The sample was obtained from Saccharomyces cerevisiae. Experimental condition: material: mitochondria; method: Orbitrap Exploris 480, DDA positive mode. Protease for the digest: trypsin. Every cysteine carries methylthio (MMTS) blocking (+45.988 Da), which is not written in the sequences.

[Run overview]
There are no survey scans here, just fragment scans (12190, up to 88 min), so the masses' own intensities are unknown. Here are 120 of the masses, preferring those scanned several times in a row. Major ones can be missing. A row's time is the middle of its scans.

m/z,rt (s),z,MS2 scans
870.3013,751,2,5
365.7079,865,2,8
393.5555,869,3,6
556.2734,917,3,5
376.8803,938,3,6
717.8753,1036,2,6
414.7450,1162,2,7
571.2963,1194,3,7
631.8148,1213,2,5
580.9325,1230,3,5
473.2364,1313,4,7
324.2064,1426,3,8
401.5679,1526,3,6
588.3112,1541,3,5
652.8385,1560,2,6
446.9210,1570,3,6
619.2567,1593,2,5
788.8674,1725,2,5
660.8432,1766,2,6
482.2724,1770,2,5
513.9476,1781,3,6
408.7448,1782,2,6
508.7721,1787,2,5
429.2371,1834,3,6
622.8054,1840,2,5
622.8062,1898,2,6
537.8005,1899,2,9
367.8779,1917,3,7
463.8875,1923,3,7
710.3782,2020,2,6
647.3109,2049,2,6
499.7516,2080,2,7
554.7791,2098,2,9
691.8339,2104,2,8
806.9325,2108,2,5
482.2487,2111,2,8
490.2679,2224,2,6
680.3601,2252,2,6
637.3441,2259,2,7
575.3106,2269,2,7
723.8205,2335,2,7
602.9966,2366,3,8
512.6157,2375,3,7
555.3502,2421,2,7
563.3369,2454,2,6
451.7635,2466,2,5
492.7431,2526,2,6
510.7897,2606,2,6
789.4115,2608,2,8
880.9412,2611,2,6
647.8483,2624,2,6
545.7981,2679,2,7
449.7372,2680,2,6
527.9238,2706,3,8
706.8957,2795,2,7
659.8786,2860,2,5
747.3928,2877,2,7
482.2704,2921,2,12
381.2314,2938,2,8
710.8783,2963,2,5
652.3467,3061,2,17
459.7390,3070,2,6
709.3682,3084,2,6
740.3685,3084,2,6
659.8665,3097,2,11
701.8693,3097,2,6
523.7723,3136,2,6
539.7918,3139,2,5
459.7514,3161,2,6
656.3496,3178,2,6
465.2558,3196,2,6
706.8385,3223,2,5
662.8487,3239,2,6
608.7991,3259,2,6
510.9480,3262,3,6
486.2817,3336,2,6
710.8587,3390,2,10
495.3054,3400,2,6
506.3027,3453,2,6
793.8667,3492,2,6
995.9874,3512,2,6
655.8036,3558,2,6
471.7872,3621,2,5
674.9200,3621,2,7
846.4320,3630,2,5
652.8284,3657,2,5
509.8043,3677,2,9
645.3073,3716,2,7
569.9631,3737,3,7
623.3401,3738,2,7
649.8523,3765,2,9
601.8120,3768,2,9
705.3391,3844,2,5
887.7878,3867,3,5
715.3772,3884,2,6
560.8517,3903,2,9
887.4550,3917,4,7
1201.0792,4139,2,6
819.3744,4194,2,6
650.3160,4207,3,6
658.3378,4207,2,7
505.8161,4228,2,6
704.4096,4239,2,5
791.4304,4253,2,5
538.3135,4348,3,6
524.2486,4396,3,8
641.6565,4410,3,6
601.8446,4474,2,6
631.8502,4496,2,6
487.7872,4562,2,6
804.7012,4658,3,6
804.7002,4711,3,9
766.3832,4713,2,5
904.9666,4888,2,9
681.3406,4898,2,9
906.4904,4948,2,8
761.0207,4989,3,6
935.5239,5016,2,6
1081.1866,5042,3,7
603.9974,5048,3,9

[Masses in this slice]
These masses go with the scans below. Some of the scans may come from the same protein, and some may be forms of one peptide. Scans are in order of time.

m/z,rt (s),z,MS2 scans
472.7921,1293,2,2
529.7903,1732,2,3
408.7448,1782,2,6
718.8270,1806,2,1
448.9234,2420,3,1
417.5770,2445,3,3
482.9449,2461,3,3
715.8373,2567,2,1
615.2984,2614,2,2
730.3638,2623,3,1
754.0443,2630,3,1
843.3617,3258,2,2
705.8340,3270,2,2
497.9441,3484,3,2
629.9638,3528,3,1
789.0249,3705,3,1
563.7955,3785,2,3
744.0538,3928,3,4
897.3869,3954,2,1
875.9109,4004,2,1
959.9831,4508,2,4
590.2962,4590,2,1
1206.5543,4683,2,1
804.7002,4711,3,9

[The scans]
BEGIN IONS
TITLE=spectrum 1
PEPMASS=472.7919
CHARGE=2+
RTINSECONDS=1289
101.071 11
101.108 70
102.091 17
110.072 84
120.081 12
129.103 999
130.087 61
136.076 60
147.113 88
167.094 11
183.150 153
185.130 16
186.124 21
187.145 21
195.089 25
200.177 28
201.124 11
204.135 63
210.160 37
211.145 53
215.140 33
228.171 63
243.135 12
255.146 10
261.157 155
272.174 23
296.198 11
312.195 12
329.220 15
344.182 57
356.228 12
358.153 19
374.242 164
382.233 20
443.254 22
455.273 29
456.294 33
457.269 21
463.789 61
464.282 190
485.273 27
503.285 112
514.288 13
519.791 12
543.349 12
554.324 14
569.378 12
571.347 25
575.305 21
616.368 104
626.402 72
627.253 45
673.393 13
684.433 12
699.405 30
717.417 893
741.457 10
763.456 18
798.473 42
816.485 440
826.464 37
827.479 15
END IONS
Candidate sequences:
#1 KVTLELGGK - 0.99
Source protein: Potassium-activated aldehyde dehydrogenase, mitochondrial (ALD4, P46367) (or a close relative)
Peak labels: a1 at 101.108 | y1-H2O at 129.103 | y1-NH3 at 130.087 | y1 at 147.113 | y2-H2O at 186.124 | internal TL-CO at 187.145 | a2 at 200.177 | internal VT at 201.124 | y2 at 204.135 | b2-H2O at 210.160 | b2-NH3 at 211.145 | internal TL at 215.140 | b2 at 228.171 | internal LE at 243.135 | y3 at 261.157 | b3-NH3 at 312.195 | b3 at 329.220 | internal TLE at 344.182 | y4-H2O at 356.228 | y4 at 374.242 | internal VTLE at 443.254 | internal TLEL at 457.269 | prec-H2O++ at 463.789 | prec-NH3++ at 464.282 | y5-H2O at 485.273 | y5 at 503.285 | a5 at 543.349 | b5-NH3 at 554.324 | b5 at 571.347 | y6 at 616.368 | b6 at 684.433 | y7-H2O at 699.405 | y7 at 717.417 | b7 at 741.457 | b8 at 798.473 | y8 at 816.485
Looks chimeric with: YGHPDGPQSTSHGIALPR (4+), giving y2 at 272.174 | b3 at 358.153 | y4 at 456.294 | y5 at 569.378 | y6 at 626.402 | b6 at 627.253 | y7 at 763.456

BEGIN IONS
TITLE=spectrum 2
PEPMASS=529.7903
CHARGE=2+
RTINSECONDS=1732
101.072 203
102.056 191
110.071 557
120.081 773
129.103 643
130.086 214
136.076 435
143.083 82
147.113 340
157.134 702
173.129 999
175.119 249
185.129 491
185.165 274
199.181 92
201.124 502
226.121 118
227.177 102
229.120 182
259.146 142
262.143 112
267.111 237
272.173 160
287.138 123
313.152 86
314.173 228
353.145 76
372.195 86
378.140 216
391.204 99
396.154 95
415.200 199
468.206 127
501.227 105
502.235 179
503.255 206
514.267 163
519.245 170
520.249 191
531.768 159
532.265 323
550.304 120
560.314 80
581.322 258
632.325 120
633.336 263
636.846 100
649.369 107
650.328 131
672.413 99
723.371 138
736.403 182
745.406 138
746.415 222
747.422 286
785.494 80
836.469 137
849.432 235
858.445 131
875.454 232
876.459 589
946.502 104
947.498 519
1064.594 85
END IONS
Candidate sequences:
#1 LAELIEQDK - 0.99
Source protein: Potassium-activated aldehyde dehydrogenase, mitochondrial (ALD4, P46367)
Peak labels: imm(Q) at 101.072 | imm(E) at 102.056 | y1-H2O at 129.103 | y1-NH3 at 130.086 | y1 at 147.113 | a2 at 157.134 | b2 at 185.129 | y2 at 262.143 | b3 at 314.173 | y3-H2O at 372.195 | y4-H2O at 501.227 | y4 at 519.245 | y5 at 632.325 | y6 at 745.406

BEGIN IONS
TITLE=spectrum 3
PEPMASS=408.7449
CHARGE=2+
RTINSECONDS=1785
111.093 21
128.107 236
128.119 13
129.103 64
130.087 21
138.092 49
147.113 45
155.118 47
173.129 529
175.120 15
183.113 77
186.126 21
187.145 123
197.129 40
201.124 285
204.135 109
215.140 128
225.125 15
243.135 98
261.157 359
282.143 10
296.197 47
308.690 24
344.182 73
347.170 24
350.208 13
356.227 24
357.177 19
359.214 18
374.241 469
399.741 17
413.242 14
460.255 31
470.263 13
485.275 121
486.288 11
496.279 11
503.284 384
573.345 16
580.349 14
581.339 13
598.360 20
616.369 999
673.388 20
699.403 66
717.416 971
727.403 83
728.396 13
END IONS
Compared with scan 1, the neutral mass is about 128.09 Da lighter. Recurring here: scan 1's y1, y2, y3, y4, y5, y6 and y7. Shifted by that mass: scan 1's b3 to 201.124 (b2 here).
Candidate sequences:
#1 VTLELGGK - 0.99
Source protein: Potassium-activated aldehyde dehydrogenase, mitochondrial (ALD4, P46367) (or a close relative)
Peak labels: y1-H2O at 129.103 | y1-NH3 at 130.087 | y1 at 147.113 | a2 at 173.129 | b2-H2O at 183.113 | y2-H2O at 186.126 | internal TL-CO at 187.145 | internal TL-H2O at 197.129 | b2 at 201.124 | y2 at 204.135 | internal TL at 215.140 | internal LE-H2O at 225.125 | internal LE at 243.135 | y3 at 261.157 | b3-H2O at 296.197 | y6++ at 308.690 | internal TLE at 344.182 | y7-H2O++ at 350.208 | internal ELGG at 357.177 | y7++ at 359.214 | y4 at 374.241 | prec-H2O++ at 399.741 | internal LELG at 413.242 | y5-H2O at 485.275 | y5 at 503.284 | y6-H2O at 598.360 | y6 at 616.369 | y7-H2O at 699.403 | y7 at 717.416

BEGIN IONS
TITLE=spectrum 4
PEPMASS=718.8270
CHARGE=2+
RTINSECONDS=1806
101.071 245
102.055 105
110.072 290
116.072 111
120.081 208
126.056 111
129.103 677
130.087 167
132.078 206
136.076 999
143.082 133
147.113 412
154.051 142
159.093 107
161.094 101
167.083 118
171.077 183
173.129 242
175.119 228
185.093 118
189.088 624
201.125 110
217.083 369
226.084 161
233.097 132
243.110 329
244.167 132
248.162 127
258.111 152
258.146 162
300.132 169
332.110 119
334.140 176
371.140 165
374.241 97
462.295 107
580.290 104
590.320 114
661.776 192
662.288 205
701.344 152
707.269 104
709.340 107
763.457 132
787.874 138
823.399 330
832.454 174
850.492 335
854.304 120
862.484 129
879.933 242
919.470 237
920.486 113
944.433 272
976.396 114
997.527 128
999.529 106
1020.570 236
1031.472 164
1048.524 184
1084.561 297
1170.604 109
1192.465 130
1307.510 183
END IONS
Candidate sequences:
#1 EMQESIETNLDK - 0.90
Source protein: Ubiquinone biosynthesis O-methyltransferase, mitochondrial (COQ3, P27680)
Peak labels: imm(Q) at 101.071 | a1 at 102.055 | y1-H2O at 129.103 | y1-NH3 at 130.087 | y1 at 147.113 | a2 at 233.097 | b3-H2O at 371.140 | y10-NH3++ at 580.290 | y5 at 590.320 | y6-H2O at 701.344 | y7 at 832.454 | y8 at 919.470 | y9-NH3 at 1031.472 | y9 at 1048.524

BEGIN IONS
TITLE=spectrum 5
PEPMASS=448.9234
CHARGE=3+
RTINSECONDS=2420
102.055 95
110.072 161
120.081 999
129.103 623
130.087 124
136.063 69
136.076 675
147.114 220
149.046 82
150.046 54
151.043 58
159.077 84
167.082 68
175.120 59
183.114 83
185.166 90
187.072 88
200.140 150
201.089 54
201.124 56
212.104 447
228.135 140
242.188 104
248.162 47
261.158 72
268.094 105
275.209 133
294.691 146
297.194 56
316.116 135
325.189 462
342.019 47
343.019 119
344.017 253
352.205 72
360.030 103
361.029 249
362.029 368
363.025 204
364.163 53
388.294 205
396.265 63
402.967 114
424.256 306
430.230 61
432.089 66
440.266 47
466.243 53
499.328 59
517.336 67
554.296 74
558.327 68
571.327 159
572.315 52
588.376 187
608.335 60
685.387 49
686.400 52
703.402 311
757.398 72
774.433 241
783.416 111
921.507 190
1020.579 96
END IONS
Candidate sequences:
#1 PNIVFADAELKK - 0.99
Source protein: Potassium-activated aldehyde dehydrogenase, mitochondrial (ALD4, P46367)
Peak labels: imm(E) at 102.055 | imm(F) at 120.081 | y1-H2O at 129.103 | y1-NH3 at 130.087 | y1 at 147.114 | internal AD-CO at 159.077 | internal AD at 187.072 | internal NI-CO at 200.140 | internal AE at 201.089 | b2 at 212.104 | internal NI at 228.135 | internal LK at 242.188 | y2 at 275.209 | y5++ at 294.691 | a3 at 297.194 | internal DAE at 316.116 | b3 at 325.189 | y6++ at 352.205 | y3 at 388.294 | a4 at 396.265 | b4 at 424.256 | y4-H2O at 499.328 | y4 at 517.336 | b5-NH3 at 554.296 | y10-H2O++ at 558.327 | b5 at 571.327 | y5 at 588.376 | y6-H2O at 685.387 | y6 at 703.402 | b7 at 757.398 | y7 at 774.433 | y8 at 921.507 | y9 at 1020.579

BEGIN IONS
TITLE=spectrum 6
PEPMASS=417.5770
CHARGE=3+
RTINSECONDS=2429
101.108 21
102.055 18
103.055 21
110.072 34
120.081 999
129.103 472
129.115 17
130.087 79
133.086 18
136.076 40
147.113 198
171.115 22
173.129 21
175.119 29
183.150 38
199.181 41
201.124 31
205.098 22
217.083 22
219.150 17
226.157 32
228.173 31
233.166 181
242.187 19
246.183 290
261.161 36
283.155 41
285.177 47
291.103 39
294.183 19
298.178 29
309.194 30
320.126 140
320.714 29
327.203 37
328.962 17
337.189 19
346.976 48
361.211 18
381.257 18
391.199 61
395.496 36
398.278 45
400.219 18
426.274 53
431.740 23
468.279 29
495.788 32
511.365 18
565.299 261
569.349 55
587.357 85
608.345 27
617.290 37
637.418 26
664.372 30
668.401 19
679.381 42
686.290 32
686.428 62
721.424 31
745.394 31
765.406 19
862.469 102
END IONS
Candidate sequences:
#1 FIKPTVFGDVK - 0.99
Source protein: Potassium-activated aldehyde dehydrogenase, mitochondrial (ALD4, P46367)
Peak labels: imm(K) at 101.108 | imm(F) at 120.081 | y1-H2O at 129.103 | y1-NH3 at 130.087 | y1 at 147.113 | internal TV-CO at 173.129 | internal TV at 201.124 | internal FG at 205.098 | internal KP at 226.157 | y2-H2O at 228.173 | a2 at 233.166 | internal IK at 242.187 | y2 at 246.183 | b2 at 261.161 | y5++ at 283.155 | b5-H2O++ at 285.177 | b5++ at 294.183 | internal PTV at 298.178 | internal KPT-H2O at 309.194 | internal FGD at 320.126 | internal KPT at 327.203 | y3 at 361.211 | y4-H2O at 400.219 | internal KPTV at 426.274 | y8++ at 431.740 | y9++ at 495.788 | y5 at 565.299 | b5-H2O at 569.349 | b5 at 587.357 | y6 at 664.372 | b6 at 686.428 | y8 at 862.469

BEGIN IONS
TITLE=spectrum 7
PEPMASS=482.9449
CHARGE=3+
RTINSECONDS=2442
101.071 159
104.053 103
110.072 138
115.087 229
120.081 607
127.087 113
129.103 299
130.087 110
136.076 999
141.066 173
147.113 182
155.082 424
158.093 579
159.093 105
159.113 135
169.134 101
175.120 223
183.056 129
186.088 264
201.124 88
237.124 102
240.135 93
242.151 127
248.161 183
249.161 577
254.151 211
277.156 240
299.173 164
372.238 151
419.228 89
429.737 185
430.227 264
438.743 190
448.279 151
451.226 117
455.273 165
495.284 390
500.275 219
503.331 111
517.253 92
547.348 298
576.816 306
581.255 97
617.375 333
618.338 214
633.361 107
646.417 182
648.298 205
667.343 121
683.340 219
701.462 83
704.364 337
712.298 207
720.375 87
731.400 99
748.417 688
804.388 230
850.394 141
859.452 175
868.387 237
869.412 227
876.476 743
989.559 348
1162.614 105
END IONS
Candidate sequences:
#1 KEEIFGPVVTVTK - 0.99
Source protein: Potassium-activated aldehyde dehydrogenase, mitochondrial (ALD4, P46367)
Peak labels: imm(F) at 120.081 | y1-H2O at 129.103 | y1-NH3 at 130.087 | y1 at 147.113 | b2-H2O at 240.135 | y2 at 248.161 | y7++ at 372.238 | y4 at 448.279 | b4 at 500.275 | y5 at 547.348 | y6 at 646.417 | b6 at 704.364

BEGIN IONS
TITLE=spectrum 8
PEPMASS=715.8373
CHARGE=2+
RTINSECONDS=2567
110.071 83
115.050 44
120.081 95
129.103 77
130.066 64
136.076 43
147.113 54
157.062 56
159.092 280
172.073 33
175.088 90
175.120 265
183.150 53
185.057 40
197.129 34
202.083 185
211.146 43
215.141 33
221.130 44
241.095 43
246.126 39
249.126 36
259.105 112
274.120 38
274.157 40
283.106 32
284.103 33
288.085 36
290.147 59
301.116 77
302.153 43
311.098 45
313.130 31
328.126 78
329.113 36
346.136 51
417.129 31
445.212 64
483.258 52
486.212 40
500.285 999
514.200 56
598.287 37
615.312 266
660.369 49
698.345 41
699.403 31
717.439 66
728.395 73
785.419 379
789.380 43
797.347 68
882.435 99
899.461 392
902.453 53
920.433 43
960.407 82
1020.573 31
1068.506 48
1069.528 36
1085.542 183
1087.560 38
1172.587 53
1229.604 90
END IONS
Candidate sequences:
#1 SNGSWNGIDPIDR - 0.99
Source protein: Potassium-activated aldehyde dehydrogenase, mitochondrial (ALD4, P46367)
Peak labels: imm(W) at 159.092 | internal NG at 172.073 | y1 at 175.120 | internal PI-CO at 183.150 | b2-NH3 at 185.057 | b2 at 202.083 | internal PI at 211.146 | b3-H2O at 241.095 | internal SW-CO at 246.126 | b3 at 259.105 | internal SW at 274.120 | y2 at 290.147 | b4-H2O at 328.126 | b4-NH3 at 329.113 | b4 at 346.136 | y4-NH3 at 483.258 | y4 at 500.285 | y5-NH3 at 598.287 | y5 at 615.312 | y6 at 728.395 | y7 at 785.419 | y8-NH3 at 882.435 | y8 at 899.461 | y9-NH3 at 1068.506 | y9 at 1085.542 | y11 at 1229.604

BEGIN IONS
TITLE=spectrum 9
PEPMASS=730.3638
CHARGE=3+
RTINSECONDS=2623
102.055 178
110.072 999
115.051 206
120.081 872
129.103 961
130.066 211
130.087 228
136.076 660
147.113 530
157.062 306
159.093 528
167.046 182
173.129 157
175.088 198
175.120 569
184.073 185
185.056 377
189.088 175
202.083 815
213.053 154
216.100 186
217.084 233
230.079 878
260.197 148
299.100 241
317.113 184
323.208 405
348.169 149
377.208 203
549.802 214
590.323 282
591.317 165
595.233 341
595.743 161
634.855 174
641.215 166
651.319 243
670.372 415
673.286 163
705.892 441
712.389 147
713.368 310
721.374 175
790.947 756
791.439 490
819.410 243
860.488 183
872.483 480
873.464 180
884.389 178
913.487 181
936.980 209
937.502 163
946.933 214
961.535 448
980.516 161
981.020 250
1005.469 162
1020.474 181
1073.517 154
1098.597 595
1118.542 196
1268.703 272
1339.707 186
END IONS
Candidate sequences:
#1 NDSEYGLAAGIHTSNINTALK - 0.99
Source protein: Potassium-activated aldehyde dehydrogenase, mitochondrial (ALD4, P46367)
Peak labels: imm(E) at 102.055 | imm(H) at 110.072 | y1-H2O at 129.103 | y1-NH3 at 130.087 | imm(Y) at 136.076 | y1 at 147.113 | internal TS at 189.088 | a2 at 202.083 | b2-NH3 at 213.053 | internal NT at 216.100 | internal SE at 217.084 | b2 at 230.079 | y2 at 260.197 | b3-H2O at 299.100 | b3 at 317.113 | y10++ at 549.802 | y12++ at 634.855 | y13++ at 670.372 | y14++ at 705.892 | y16++ at 790.947 | y8 at 860.488 | y17++ at 872.483 | y9 at 961.535 | y19++ at 980.516 | y19++ isotope at 981.020 | y10 at 1098.597 | y12 at 1268.703

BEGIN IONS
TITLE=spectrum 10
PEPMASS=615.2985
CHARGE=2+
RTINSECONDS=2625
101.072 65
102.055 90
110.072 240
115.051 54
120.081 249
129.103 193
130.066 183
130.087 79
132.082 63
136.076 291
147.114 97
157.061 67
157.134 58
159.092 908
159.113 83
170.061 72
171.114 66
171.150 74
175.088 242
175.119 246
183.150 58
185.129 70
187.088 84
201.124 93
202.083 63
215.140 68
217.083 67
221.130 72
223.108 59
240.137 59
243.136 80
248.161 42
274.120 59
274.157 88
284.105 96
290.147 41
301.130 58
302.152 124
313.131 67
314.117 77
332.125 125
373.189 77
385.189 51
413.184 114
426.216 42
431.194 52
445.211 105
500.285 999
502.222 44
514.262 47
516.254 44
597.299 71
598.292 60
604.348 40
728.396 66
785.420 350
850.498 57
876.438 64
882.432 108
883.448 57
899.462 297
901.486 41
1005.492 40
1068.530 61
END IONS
Against scan 8, the neutral mass is about 201.08 Da lighter. The peaks in common include that scan's y1, y2, y4, y6, y7 and y8.
Candidate sequences:
#1 GSWNGIDPIDR - 0.99
Source protein: Potassium-activated aldehyde dehydrogenase, mitochondrial (ALD4, P46367)
Peak labels: imm(W) at 159.092 | internal GI at 171.114 | y1 at 175.119 | internal SW at 274.120 | y2 at 290.147 | internal WN at 301.130 | b3-H2O at 313.131 | y4 at 500.285 | y5-H2O at 597.299 | y5-NH3 at 598.292 | y6 at 728.396 | y7 at 785.420 | y8-NH3 at 882.432 | y8 at 899.462

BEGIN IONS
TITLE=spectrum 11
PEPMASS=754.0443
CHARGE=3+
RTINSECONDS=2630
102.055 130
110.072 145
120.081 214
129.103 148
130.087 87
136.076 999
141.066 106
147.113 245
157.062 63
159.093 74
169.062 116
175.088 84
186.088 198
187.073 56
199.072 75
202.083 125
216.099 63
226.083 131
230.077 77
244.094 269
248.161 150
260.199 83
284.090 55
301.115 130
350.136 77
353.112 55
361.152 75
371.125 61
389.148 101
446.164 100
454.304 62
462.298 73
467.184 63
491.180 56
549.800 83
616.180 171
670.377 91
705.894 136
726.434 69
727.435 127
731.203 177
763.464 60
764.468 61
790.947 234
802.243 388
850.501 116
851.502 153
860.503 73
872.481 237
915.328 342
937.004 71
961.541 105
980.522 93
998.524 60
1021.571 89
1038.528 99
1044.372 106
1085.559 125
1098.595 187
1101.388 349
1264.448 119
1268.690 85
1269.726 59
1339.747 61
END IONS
Against scan 9, this peptide measures about 71.04 Da heavier. Recurring here: scan 9's y10, y10++, y12, y13++, y14++, y16++, y17++ and y19++. Shifted by that mass: that scan's b2 to 301.115 (b3 here).
Candidate sequences:
#1 ANDSEYGLAAGIHTSNINTALK - 0.99
Source protein: Potassium-activated aldehyde dehydrogenase, mitochondrial (ALD4, P46367)
Peak labels: imm(E) at 102.055 | imm(H) at 110.072 | y1-H2O at 129.103 | y1-NH3 at 130.087 | imm(Y) at 136.076 | y1 at 147.113 | b2-NH3 at 169.062 | b2 at 186.088 | internal SN at 202.083 | internal NT at 216.099 | internal ND at 230.077 | y2 at 260.199 | b3-NH3 at 284.090 | b3 at 301.115 | internal EYG at 350.136 | b4-NH3 at 371.125 | y10++ at 549.800 | y13++ at 670.377 | y14++ at 705.894 | y16++ at 790.947 | y8 at 860.503 | y17++ at 872.481 | y18++ at 937.004 | y9 at 961.541 | y19++ at 980.522 | y10 at 1098.595 | y12 at 1268.690 | y13 at 1339.747

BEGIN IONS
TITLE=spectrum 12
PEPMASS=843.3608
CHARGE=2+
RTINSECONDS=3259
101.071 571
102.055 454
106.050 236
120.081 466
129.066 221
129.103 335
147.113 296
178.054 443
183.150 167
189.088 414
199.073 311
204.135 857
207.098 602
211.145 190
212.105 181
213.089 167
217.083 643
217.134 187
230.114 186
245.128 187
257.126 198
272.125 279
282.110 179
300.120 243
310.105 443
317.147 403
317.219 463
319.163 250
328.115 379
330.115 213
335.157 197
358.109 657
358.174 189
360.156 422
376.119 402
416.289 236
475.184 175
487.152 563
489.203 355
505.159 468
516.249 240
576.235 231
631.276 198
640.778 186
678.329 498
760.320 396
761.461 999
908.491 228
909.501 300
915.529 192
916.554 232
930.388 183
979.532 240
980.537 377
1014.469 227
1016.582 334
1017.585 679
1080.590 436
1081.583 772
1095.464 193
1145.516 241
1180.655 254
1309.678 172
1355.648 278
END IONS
Candidate sequences:
#1 VGDPFDESTFQGAQTS - 0.90
Source protein: Potassium-activated aldehyde dehydrogenase, mitochondrial (ALD4, P46367)
Peak labels: imm(Q) at 101.071 | imm(E) at 102.055 | y1 at 106.050 | imm(F) at 120.081 | a2 at 129.103 | y2-H2O at 189.088 | y2 at 207.098 | b3 at 272.125 | y3-H2O at 317.147 | y3 at 335.157 | b5 at 516.249 | b6 at 631.276 | b7 at 760.320 | b9-H2O at 930.388 | b10 at 1095.464

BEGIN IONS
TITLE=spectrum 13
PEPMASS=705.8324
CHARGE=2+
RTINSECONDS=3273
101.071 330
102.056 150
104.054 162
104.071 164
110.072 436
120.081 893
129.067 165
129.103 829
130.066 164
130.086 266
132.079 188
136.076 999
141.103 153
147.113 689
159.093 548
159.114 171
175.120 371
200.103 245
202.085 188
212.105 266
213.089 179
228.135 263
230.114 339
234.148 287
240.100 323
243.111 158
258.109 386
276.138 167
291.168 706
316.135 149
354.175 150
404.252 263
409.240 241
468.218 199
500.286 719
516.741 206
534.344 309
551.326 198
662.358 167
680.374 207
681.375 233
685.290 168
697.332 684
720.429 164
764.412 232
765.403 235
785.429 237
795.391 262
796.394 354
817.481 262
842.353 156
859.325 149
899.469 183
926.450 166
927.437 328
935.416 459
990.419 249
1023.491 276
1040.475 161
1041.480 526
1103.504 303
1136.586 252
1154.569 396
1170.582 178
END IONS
Candidate sequences:
#1 QELNMDEFIGSK - 0.99
Source protein: Cerevisin (PRB1, P09232)
Peak labels: a1 at 101.071 | imm(E) at 102.056 | imm(M) at 104.054 | imm(F) at 120.081 | y1-H2O at 129.103 | y1-NH3 at 130.086 | y1 at 147.113 | a2 at 230.114 | y2 at 234.148 | b2-H2O at 240.100 | b2 at 258.109 | y3 at 291.168 | y4 at 404.252 | y5 at 551.326 | y6-H2O at 662.358 | y7 at 795.391 | y9 at 1040.475

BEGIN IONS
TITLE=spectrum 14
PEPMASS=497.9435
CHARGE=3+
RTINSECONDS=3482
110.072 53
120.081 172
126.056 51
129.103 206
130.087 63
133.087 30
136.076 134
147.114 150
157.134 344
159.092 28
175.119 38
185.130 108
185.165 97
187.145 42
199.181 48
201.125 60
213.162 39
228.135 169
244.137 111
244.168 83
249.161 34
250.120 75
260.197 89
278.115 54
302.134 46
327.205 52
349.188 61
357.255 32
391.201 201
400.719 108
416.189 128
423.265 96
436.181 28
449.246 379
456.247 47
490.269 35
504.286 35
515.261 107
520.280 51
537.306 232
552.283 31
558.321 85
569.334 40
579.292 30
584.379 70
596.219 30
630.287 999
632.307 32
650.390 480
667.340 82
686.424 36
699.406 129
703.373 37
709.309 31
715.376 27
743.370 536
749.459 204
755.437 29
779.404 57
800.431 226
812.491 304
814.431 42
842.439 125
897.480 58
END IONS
Candidate sequences:
#1 SRGDVDLVINYLK - 0.99
Source protein: Potassium-activated aldehyde dehydrogenase, mitochondrial (ALD4, P46367)
Peak labels: y1-H2O at 129.103 | y1-NH3 at 130.087 | imm(Y) at 136.076 | y1 at 147.114 | internal LV-CO at 185.165 | internal LV at 213.162 | internal IN at 228.135 | internal NY-CO at 250.120 | y2 at 260.197 | internal NY at 278.115 | internal VIN at 327.205 | internal INY at 391.201 | b4 at 416.189 | y3 at 423.265 | internal VINY at 490.269 | internal INYL at 504.286 | b5 at 515.261 | y4-NH3 at 520.280 | y4 at 537.306 | b6 at 630.287 | y5 at 650.390 | a7 at 715.376 | b7 at 743.370 | y6 at 749.459 | b8 at 842.439

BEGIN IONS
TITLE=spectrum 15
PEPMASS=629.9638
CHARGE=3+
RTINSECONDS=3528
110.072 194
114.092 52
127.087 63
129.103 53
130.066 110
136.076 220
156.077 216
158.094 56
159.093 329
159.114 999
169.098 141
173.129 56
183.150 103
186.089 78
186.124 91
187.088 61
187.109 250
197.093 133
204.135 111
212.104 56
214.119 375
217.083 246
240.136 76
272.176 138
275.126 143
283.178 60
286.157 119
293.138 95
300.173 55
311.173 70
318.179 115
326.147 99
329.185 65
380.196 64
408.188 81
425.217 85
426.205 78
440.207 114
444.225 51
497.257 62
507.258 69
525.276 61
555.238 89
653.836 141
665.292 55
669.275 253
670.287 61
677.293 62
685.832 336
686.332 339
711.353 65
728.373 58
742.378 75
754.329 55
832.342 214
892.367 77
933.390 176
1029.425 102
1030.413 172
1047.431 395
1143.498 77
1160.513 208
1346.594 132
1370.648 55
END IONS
Candidate sequences:
#1 VNAGTVWINTYNDFHH - 0.99
Source protein: Potassium-activated aldehyde dehydrogenase, mitochondrial (ALD4, P46367)
Peak labels: imm(H) at 110.072 | imm(Y) at 136.076 | y1 at 156.077 | internal NA-CO at 158.094 | imm(W) at 159.093 | internal NA at 186.089 | a2 at 186.124 | b2-NH3 at 197.093 | b2 at 214.119 | internal WI-CO at 272.176 | y2-H2O at 275.126 | internal VW at 286.157 | y2 at 293.138 | internal WI at 300.173 | internal INT-H2O at 311.173 | internal INT at 329.185 | b5-H2O at 425.217 | b5-NH3 at 426.205 | y3 at 440.207 | internal GTVW at 444.225 | b6-NH3 at 525.276 | y4 at 555.238 | y10-NH3++ at 665.292 | y5 at 669.275 | b7-NH3 at 711.353 | b7 at 728.373 | y6 at 832.342 | y7 at 933.390 | y8-H2O at 1029.425 | y8-NH3 at 1030.413 | y8 at 1047.431 | y9-NH3 at 1143.498 | y9 at 1160.513 | y10 at 1346.594

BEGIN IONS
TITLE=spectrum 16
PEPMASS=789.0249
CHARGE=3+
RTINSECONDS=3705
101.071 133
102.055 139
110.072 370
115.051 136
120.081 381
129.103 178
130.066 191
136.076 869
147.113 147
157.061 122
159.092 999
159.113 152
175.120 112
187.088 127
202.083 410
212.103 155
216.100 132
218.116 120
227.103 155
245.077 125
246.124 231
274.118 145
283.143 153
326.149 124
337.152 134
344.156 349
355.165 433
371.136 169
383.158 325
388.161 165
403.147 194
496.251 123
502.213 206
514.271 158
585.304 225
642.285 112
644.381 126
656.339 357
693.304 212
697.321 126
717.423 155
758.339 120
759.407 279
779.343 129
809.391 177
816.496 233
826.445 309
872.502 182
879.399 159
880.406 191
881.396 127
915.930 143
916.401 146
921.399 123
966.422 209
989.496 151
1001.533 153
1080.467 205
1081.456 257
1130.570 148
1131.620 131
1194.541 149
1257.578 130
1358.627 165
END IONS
Candidate sequences:
#1 SADEVINMANDSEYGLAAGIHTS - 0.90
Source protein: Potassium-activated aldehyde dehydrogenase, mitochondrial (ALD4, P46367)
Peak labels: imm(E) at 102.055 | imm(H) at 110.072 | imm(Y) at 136.076 | y3-H2O at 326.149 | y3 at 344.156 | b4 at 403.147 | y5-H2O at 496.251 | b5 at 502.213 | y5 at 514.271 | y6 at 585.304 | y7 at 656.339 | y9 at 826.445 | y10 at 989.496

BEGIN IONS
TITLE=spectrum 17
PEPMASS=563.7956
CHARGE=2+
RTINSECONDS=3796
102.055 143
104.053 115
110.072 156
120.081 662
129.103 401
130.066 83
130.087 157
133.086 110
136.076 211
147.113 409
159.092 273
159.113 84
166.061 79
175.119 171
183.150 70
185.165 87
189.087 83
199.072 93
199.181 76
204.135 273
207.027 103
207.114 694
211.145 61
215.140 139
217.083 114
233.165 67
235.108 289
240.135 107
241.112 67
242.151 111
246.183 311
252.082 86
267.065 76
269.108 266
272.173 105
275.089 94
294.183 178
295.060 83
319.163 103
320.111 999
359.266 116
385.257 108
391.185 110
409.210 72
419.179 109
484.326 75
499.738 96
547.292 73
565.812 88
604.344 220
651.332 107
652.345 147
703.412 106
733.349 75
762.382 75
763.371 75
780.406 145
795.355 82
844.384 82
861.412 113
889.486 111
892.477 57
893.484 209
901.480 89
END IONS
Candidate sequences:
#1 SFLQLEDFK - 0.90
Source protein: Glycerophosphocholine acyltransferase 1 (GPC1, P48236)
Peak labels: imm(E) at 102.055 | imm(F) at 120.081 | y1-H2O at 129.103 | y1-NH3 at 130.087 | y1 at 147.113 | a2 at 207.114 | b2 at 235.108 | y2 at 294.183 | y3 at 409.210 | y5 at 651.332 | y7 at 892.477

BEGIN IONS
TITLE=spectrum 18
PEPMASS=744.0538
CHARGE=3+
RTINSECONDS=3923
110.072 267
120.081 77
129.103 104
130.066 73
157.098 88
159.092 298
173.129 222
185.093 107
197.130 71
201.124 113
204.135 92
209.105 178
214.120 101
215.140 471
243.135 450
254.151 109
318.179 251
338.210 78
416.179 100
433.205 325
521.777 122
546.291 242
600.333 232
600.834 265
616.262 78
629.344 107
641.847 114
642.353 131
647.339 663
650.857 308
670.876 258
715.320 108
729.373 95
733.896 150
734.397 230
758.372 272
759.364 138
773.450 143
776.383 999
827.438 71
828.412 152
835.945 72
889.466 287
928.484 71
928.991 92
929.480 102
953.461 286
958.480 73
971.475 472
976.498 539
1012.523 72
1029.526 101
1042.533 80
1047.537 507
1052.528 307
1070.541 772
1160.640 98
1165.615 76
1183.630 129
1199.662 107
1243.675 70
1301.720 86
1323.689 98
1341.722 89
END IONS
Candidate sequences:
#1 ELIEQDKDVIASIETLDNGK - 0.99
Source protein: Potassium-activated aldehyde dehydrogenase, mitochondrial (ALD4, P46367)
Peak labels: y1-H2O at 129.103 | internal SI-CO at 173.129 | internal SI at 201.124 | y2 at 204.135 | a2 at 215.140 | b2 at 243.135 | y3 at 318.179 | b3-H2O at 338.210 | y4-NH3 at 416.179 | y4 at 433.205 | y5 at 546.291 | y6 at 647.339 | y7-H2O at 758.372 | y7-NH3 at 759.364 | y7 at 776.383 | y8 at 889.466 | b8-H2O at 953.461 | y9-H2O at 958.480 | b8 at 971.475 | y9 at 976.498 | y10-H2O at 1029.526 | b19++ at 1042.533 | y10 at 1047.537 | b9-H2O at 1052.528 | b9 at 1070.541 | b10-H2O at 1165.615 | b10 at 1183.630 | b12-H2O at 1323.689

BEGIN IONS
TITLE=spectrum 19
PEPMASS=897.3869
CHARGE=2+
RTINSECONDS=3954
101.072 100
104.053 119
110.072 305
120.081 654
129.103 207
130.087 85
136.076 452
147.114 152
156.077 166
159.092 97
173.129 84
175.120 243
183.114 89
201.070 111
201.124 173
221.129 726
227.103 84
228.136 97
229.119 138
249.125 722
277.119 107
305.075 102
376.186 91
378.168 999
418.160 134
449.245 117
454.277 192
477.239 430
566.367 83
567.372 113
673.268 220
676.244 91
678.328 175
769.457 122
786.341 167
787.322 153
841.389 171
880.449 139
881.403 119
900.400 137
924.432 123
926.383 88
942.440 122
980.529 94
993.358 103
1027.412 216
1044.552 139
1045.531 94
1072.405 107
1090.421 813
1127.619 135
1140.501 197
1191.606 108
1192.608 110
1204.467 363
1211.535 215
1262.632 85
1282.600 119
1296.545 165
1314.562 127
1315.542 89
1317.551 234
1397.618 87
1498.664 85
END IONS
Candidate sequences:
#1 TFEVINPSTEEEICH - 0.99
Source protein: Potassium-activated aldehyde dehydrogenase, mitochondrial (ALD4, P46367)
Peak labels: imm(H) at 110.072 | imm(F) at 120.081 | y1 at 156.077 | internal EV-CO at 201.124 | a2 at 221.129 | internal IN at 228.136 | internal EV at 229.119 | b2 at 249.125 | internal FE at 277.119 | y2 at 305.075 | internal FEV at 376.186 | b3 at 378.168 | y3 at 418.160 | b4 at 477.239 | internal PSTEEE at 673.268 | y5 at 676.244 | y9-H2O at 1072.405 | y9 at 1090.421 | y10 at 1204.467 | y11 at 1317.551

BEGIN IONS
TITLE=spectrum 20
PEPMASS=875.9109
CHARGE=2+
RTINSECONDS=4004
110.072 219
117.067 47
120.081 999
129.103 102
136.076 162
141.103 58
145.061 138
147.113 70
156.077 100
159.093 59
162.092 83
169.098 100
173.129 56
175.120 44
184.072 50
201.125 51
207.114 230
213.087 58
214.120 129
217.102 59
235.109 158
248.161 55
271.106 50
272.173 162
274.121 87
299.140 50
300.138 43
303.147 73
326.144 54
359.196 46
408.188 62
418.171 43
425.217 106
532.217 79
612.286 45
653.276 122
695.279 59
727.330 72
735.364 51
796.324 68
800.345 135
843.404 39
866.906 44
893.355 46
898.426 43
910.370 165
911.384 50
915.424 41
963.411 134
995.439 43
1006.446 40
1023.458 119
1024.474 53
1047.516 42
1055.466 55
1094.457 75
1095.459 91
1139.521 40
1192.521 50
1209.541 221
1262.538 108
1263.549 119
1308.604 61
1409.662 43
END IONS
Compared with scan 15, the neutral mass is about 137.06 Da lighter. The peaks in common include scan 15's b2 and y1. Moved by the same mass: scan 15's y3 to 303.147 (y2 here), y4 to 418.171 (y3 here), y5 to 532.217 (y4 here), y6 to 695.279 (y5 here), y7 to 796.324 (y6 here).
Candidate sequences:
#1 VNAGTVWINTYNDFH - 0.99
Source protein: Potassium-activated aldehyde dehydrogenase, mitochondrial (ALD4, P46367)
Peak labels: imm(H) at 110.072 | imm(F) at 120.081 | imm(Y) at 136.076 | y1 at 156.077 | imm(W) at 159.093 | internal TV-CO at 173.129 | internal TV at 201.125 | b2 at 214.120 | y2 at 303.147 | y3 at 418.171 | b5-H2O at 425.217 | y4 at 532.217 | y5 at 695.279 | y6 at 796.324 | prec-H2O++ at 866.906 | y7-NH3 at 893.355 | y7 at 910.370 | y8-NH3 at 1006.446 | y8 at 1023.458 | y9-NH3 at 1192.521 | y9 at 1209.541 | y10 at 1308.604 | y11 at 1409.662

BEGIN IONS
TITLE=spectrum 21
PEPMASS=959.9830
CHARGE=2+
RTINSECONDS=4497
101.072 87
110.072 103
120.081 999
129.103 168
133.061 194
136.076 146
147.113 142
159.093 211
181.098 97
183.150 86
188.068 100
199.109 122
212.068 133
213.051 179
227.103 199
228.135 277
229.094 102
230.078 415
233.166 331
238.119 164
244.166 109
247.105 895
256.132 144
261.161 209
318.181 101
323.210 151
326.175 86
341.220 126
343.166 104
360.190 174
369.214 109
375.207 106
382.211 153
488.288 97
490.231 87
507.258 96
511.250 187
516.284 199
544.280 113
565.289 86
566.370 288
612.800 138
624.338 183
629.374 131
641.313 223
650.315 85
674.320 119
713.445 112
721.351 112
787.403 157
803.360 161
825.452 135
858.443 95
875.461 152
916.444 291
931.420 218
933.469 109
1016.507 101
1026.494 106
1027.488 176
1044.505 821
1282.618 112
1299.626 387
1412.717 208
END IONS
Candidate sequences:
#1 LPNGLEYEQPTGLFINN - 0.99
Source protein: Potassium-activated aldehyde dehydrogenase, mitochondrial (ALD4, P46367)
Peak labels: imm(Q) at 101.072 | imm(F) at 120.081 | y1 at 133.061 | imm(Y) at 136.076 | internal PT-H2O at 181.098 | a2 at 183.150 | internal PT at 199.109 | internal IN at 228.135 | y2-H2O at 229.094 | y2-NH3 at 230.078 | internal LF-CO at 233.166 | internal PTG-H2O at 238.119 | y2 at 247.105 | internal PTG at 256.132 | internal LF at 261.161 | internal GLF at 318.181 | y3-NH3 at 343.166 | y3 at 360.190 | internal PTGL at 369.214 | internal FIN at 375.207 | b4 at 382.211 | internal LFIN at 488.288 | y4-NH3 at 490.231 | y4 at 507.258 | internal PNGLE at 511.250 | internal PTGLF at 516.284 | b6 at 624.338 | internal PNGLEY at 674.320 | b7 at 787.403 | y8-NH3 at 858.443 | y8 at 875.461 | b8 at 916.444 | a9 at 1016.507 | b9-H2O at 1026.494 | b9 at 1044.505 | b12 at 1299.626 | b13 at 1412.717

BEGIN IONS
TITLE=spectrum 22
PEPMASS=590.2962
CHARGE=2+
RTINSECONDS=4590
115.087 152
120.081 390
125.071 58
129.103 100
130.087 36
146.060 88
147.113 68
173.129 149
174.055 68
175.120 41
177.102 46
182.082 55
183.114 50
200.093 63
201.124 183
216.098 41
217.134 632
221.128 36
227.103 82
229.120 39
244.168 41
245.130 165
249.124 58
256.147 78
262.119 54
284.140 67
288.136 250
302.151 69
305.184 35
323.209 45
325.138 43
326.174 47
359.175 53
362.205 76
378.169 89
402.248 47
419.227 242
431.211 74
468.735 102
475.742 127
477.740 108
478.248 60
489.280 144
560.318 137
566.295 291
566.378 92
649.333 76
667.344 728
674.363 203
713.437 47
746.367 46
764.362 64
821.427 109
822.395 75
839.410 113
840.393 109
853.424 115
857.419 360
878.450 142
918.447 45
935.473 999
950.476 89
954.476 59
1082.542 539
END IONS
Candidate sequences:
#1 PFGGFNASGLGR - 0.99
Source protein: Potassium-activated aldehyde dehydrogenase, mitochondrial (ALD4, P46367)
Peak labels: imm(F) at 120.081 | y1 at 175.120 | internal ASG at 216.098 | a2 at 217.134 | b2 at 245.130 | internal FN at 262.119 | b3-H2O at 284.140 | b3 at 302.151 | b4 at 359.175 | y4 at 402.248 | y5 at 489.280 | y6 at 560.318 | y7 at 674.363 | y8 at 821.427 | y9 at 878.450 | y10-NH3 at 918.447 | y10 at 935.473 | y11 at 1082.542

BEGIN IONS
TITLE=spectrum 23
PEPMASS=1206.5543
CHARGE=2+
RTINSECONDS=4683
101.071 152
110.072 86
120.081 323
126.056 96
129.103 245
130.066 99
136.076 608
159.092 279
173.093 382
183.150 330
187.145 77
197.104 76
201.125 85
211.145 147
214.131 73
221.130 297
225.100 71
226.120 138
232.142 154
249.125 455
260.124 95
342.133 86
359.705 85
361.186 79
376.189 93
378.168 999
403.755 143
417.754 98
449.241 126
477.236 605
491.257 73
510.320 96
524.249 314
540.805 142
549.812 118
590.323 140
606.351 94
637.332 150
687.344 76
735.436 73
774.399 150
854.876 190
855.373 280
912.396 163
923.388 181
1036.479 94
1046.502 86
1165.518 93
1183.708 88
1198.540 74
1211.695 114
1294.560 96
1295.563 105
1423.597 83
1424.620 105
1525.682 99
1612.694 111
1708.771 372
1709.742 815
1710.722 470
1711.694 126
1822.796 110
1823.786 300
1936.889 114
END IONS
Relative to scan 19, the neutral mass is about 618.33 Da heavier. The peaks in common include that scan's b2, b3 and b4. Moved by the same mass: that scan's y1 to 774.399 (y6 here), y2 to 923.388 (y7 here), y3 to 1036.479 (y8 here), y5 to 1294.560 (y10 here), y10 to 1822.796 (y15 here).
Candidate sequences:
#1 TFEVINPSTEEEICHIYEGR - 0.90
Source protein: Potassium-activated aldehyde dehydrogenase, mitochondrial (ALD4, P46367)
Peak labels: imm(H) at 110.072 | imm(F) at 120.081 | imm(Y) at 136.076 | y2-H2O at 214.131 | a2 at 221.130 | y2 at 232.142 | b2 at 249.125 | y3 at 361.186 | internal FEV at 376.189 | b3 at 378.168 | a4 at 449.241 | b4 at 477.236 | y4 at 524.249 | b5 at 590.323 | y5 at 637.332 | b6-NH3 at 687.344 | y6 at 774.399 | y14++ at 854.876 | y14++ isotope at 855.373 | y7 at 923.388 | y8 at 1036.479 | y9 at 1165.518 | y10 at 1294.560 | y10 isotope at 1295.563 | y11 at 1423.597 | y15 at 1822.796

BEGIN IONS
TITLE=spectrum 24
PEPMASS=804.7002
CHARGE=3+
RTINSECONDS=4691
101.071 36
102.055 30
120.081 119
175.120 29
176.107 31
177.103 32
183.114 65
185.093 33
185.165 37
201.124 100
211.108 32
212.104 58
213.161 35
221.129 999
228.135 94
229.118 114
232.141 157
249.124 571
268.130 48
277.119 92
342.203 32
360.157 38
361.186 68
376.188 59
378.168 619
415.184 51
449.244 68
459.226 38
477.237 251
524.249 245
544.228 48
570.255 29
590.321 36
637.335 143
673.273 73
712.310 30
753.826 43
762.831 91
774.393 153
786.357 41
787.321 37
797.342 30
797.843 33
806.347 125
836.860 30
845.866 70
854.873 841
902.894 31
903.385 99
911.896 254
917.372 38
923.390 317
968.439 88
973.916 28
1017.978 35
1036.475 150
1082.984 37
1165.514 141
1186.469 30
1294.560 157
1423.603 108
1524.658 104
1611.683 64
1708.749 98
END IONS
The same neutral mass as scan 23, at another charge and at about the same time. Recurring here: scan 23's y5, y6, y7, y8, y9, y10, y11 and y14++.
Candidate sequences:
#1 TFEVINPSTEEEICHIYEGR - 0.99
Source protein: Potassium-activated aldehyde dehydrogenase, mitochondrial (ALD4, P46367)
Peak labels: imm(E) at 102.055 | imm(F) at 120.081 | y1 at 175.120 | internal PS at 185.093 | internal VI-CO at 185.165 | internal EV-CO at 201.124 | internal EV-H2O at 211.108 | internal NP at 212.104 | internal VI at 213.161 | a2 at 221.129 | internal IN at 228.135 | internal EV at 229.118 | y2 at 232.141 | b2 at 249.124 | internal FE at 277.119 | internal EVI at 342.203 | b3-H2O at 360.157 | y3 at 361.186 | internal FEV at 376.188 | b3 at 378.168 | internal PSTE at 415.184 | a4 at 449.244 | b4-H2O at 459.226 | b4 at 477.237 | y4 at 524.249 | internal PSTEE at 544.228 | b5 at 590.321 | y5 at 637.335 | internal PSTEEE at 673.273 | y11++ at 712.310 | y12-H2O++ at 753.826 | y12++ at 762.831 | y6 at 774.393 | y13-H2O++ at 797.342 | y13-H2O++ isotope at 797.843 | y13++ at 806.347 | y14-H2O++ at 845.866 | y14++ at 854.873 | y15-H2O++ at 902.894 | y15-NH3++ at 903.385 | y15++ at 911.896 | y7 at 923.390 | y16++ at 968.439 | y17++ at 1017.978 | y8 at 1036.475 | y9 at 1165.514 | y10 at 1294.560 | y11 at 1423.603 | y12 at 1524.658 | y13 at 1611.683 | y14 at 1708.749

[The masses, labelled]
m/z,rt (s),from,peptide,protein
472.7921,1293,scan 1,KVTLELGGK,ALD4 (or a close relative)
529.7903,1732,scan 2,LAELIEQDK,ALD4
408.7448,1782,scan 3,VTLELGGK,ALD4 (or a close relative)
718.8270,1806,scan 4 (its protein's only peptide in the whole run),EMQESIETNLDK,COQ3 (rests on one peptide)
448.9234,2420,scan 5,PNIVFADAELKK,ALD4
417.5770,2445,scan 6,FIKPTVFGDVK,ALD4
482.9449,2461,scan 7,KEEIFGPVVTVTK,ALD4
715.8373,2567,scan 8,SNGSWNGIDPIDR,ALD4
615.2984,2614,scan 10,GSWNGIDPIDR,ALD4
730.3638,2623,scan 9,NDSEYGLAAGIHTSNINTALK,ALD4
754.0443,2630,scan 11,ANDSEYGLAAGIHTSNINTALK,ALD4
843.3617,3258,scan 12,VGDPFDESTFQGAQTS,ALD4
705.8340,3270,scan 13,QELNMDEFIGSK,PRB1
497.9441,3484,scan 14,SRGDVDLVINYLK,ALD4
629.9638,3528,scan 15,VNAGTVWINTYNDFHH,ALD4
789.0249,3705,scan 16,SADEVINMANDSEYGLAAGIHTS,ALD4
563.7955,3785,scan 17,SFLQLEDFK,GPC1
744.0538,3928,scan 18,ELIEQDKDVIASIETLDNGK,ALD4
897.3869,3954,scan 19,TFEVINPSTEEEICH,ALD4
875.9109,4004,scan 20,VNAGTVWINTYNDFH,ALD4
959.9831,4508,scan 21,LPNGLEYEQPTGLFINN,ALD4
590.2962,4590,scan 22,PFGGFNASGLGR,ALD4
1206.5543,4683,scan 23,TFEVINPSTEEEICHIYEGR,ALD4
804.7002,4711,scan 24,TFEVINPSTEEEICHIYEGR,ALD4

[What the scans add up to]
- Scans 1, 2, 3, 5, 6, 7, 8, 9, 10, 11, 12, 14, 15, 16, 18, 19, 20, 21, 22, 23 and 24: 20 peptides of Potassium-activated aldehyde dehydrogenase, mitochondrial (ALD4, P46367). These scans cover residues 35-51, 61-80, 96-108, 115-136, 141-153, 286-294, 296-307, 353-368, 402-412, 419-431, 434-463, 468-483 and 486-497 of its 519 residues. 2 of the peptides could also come from a close relative.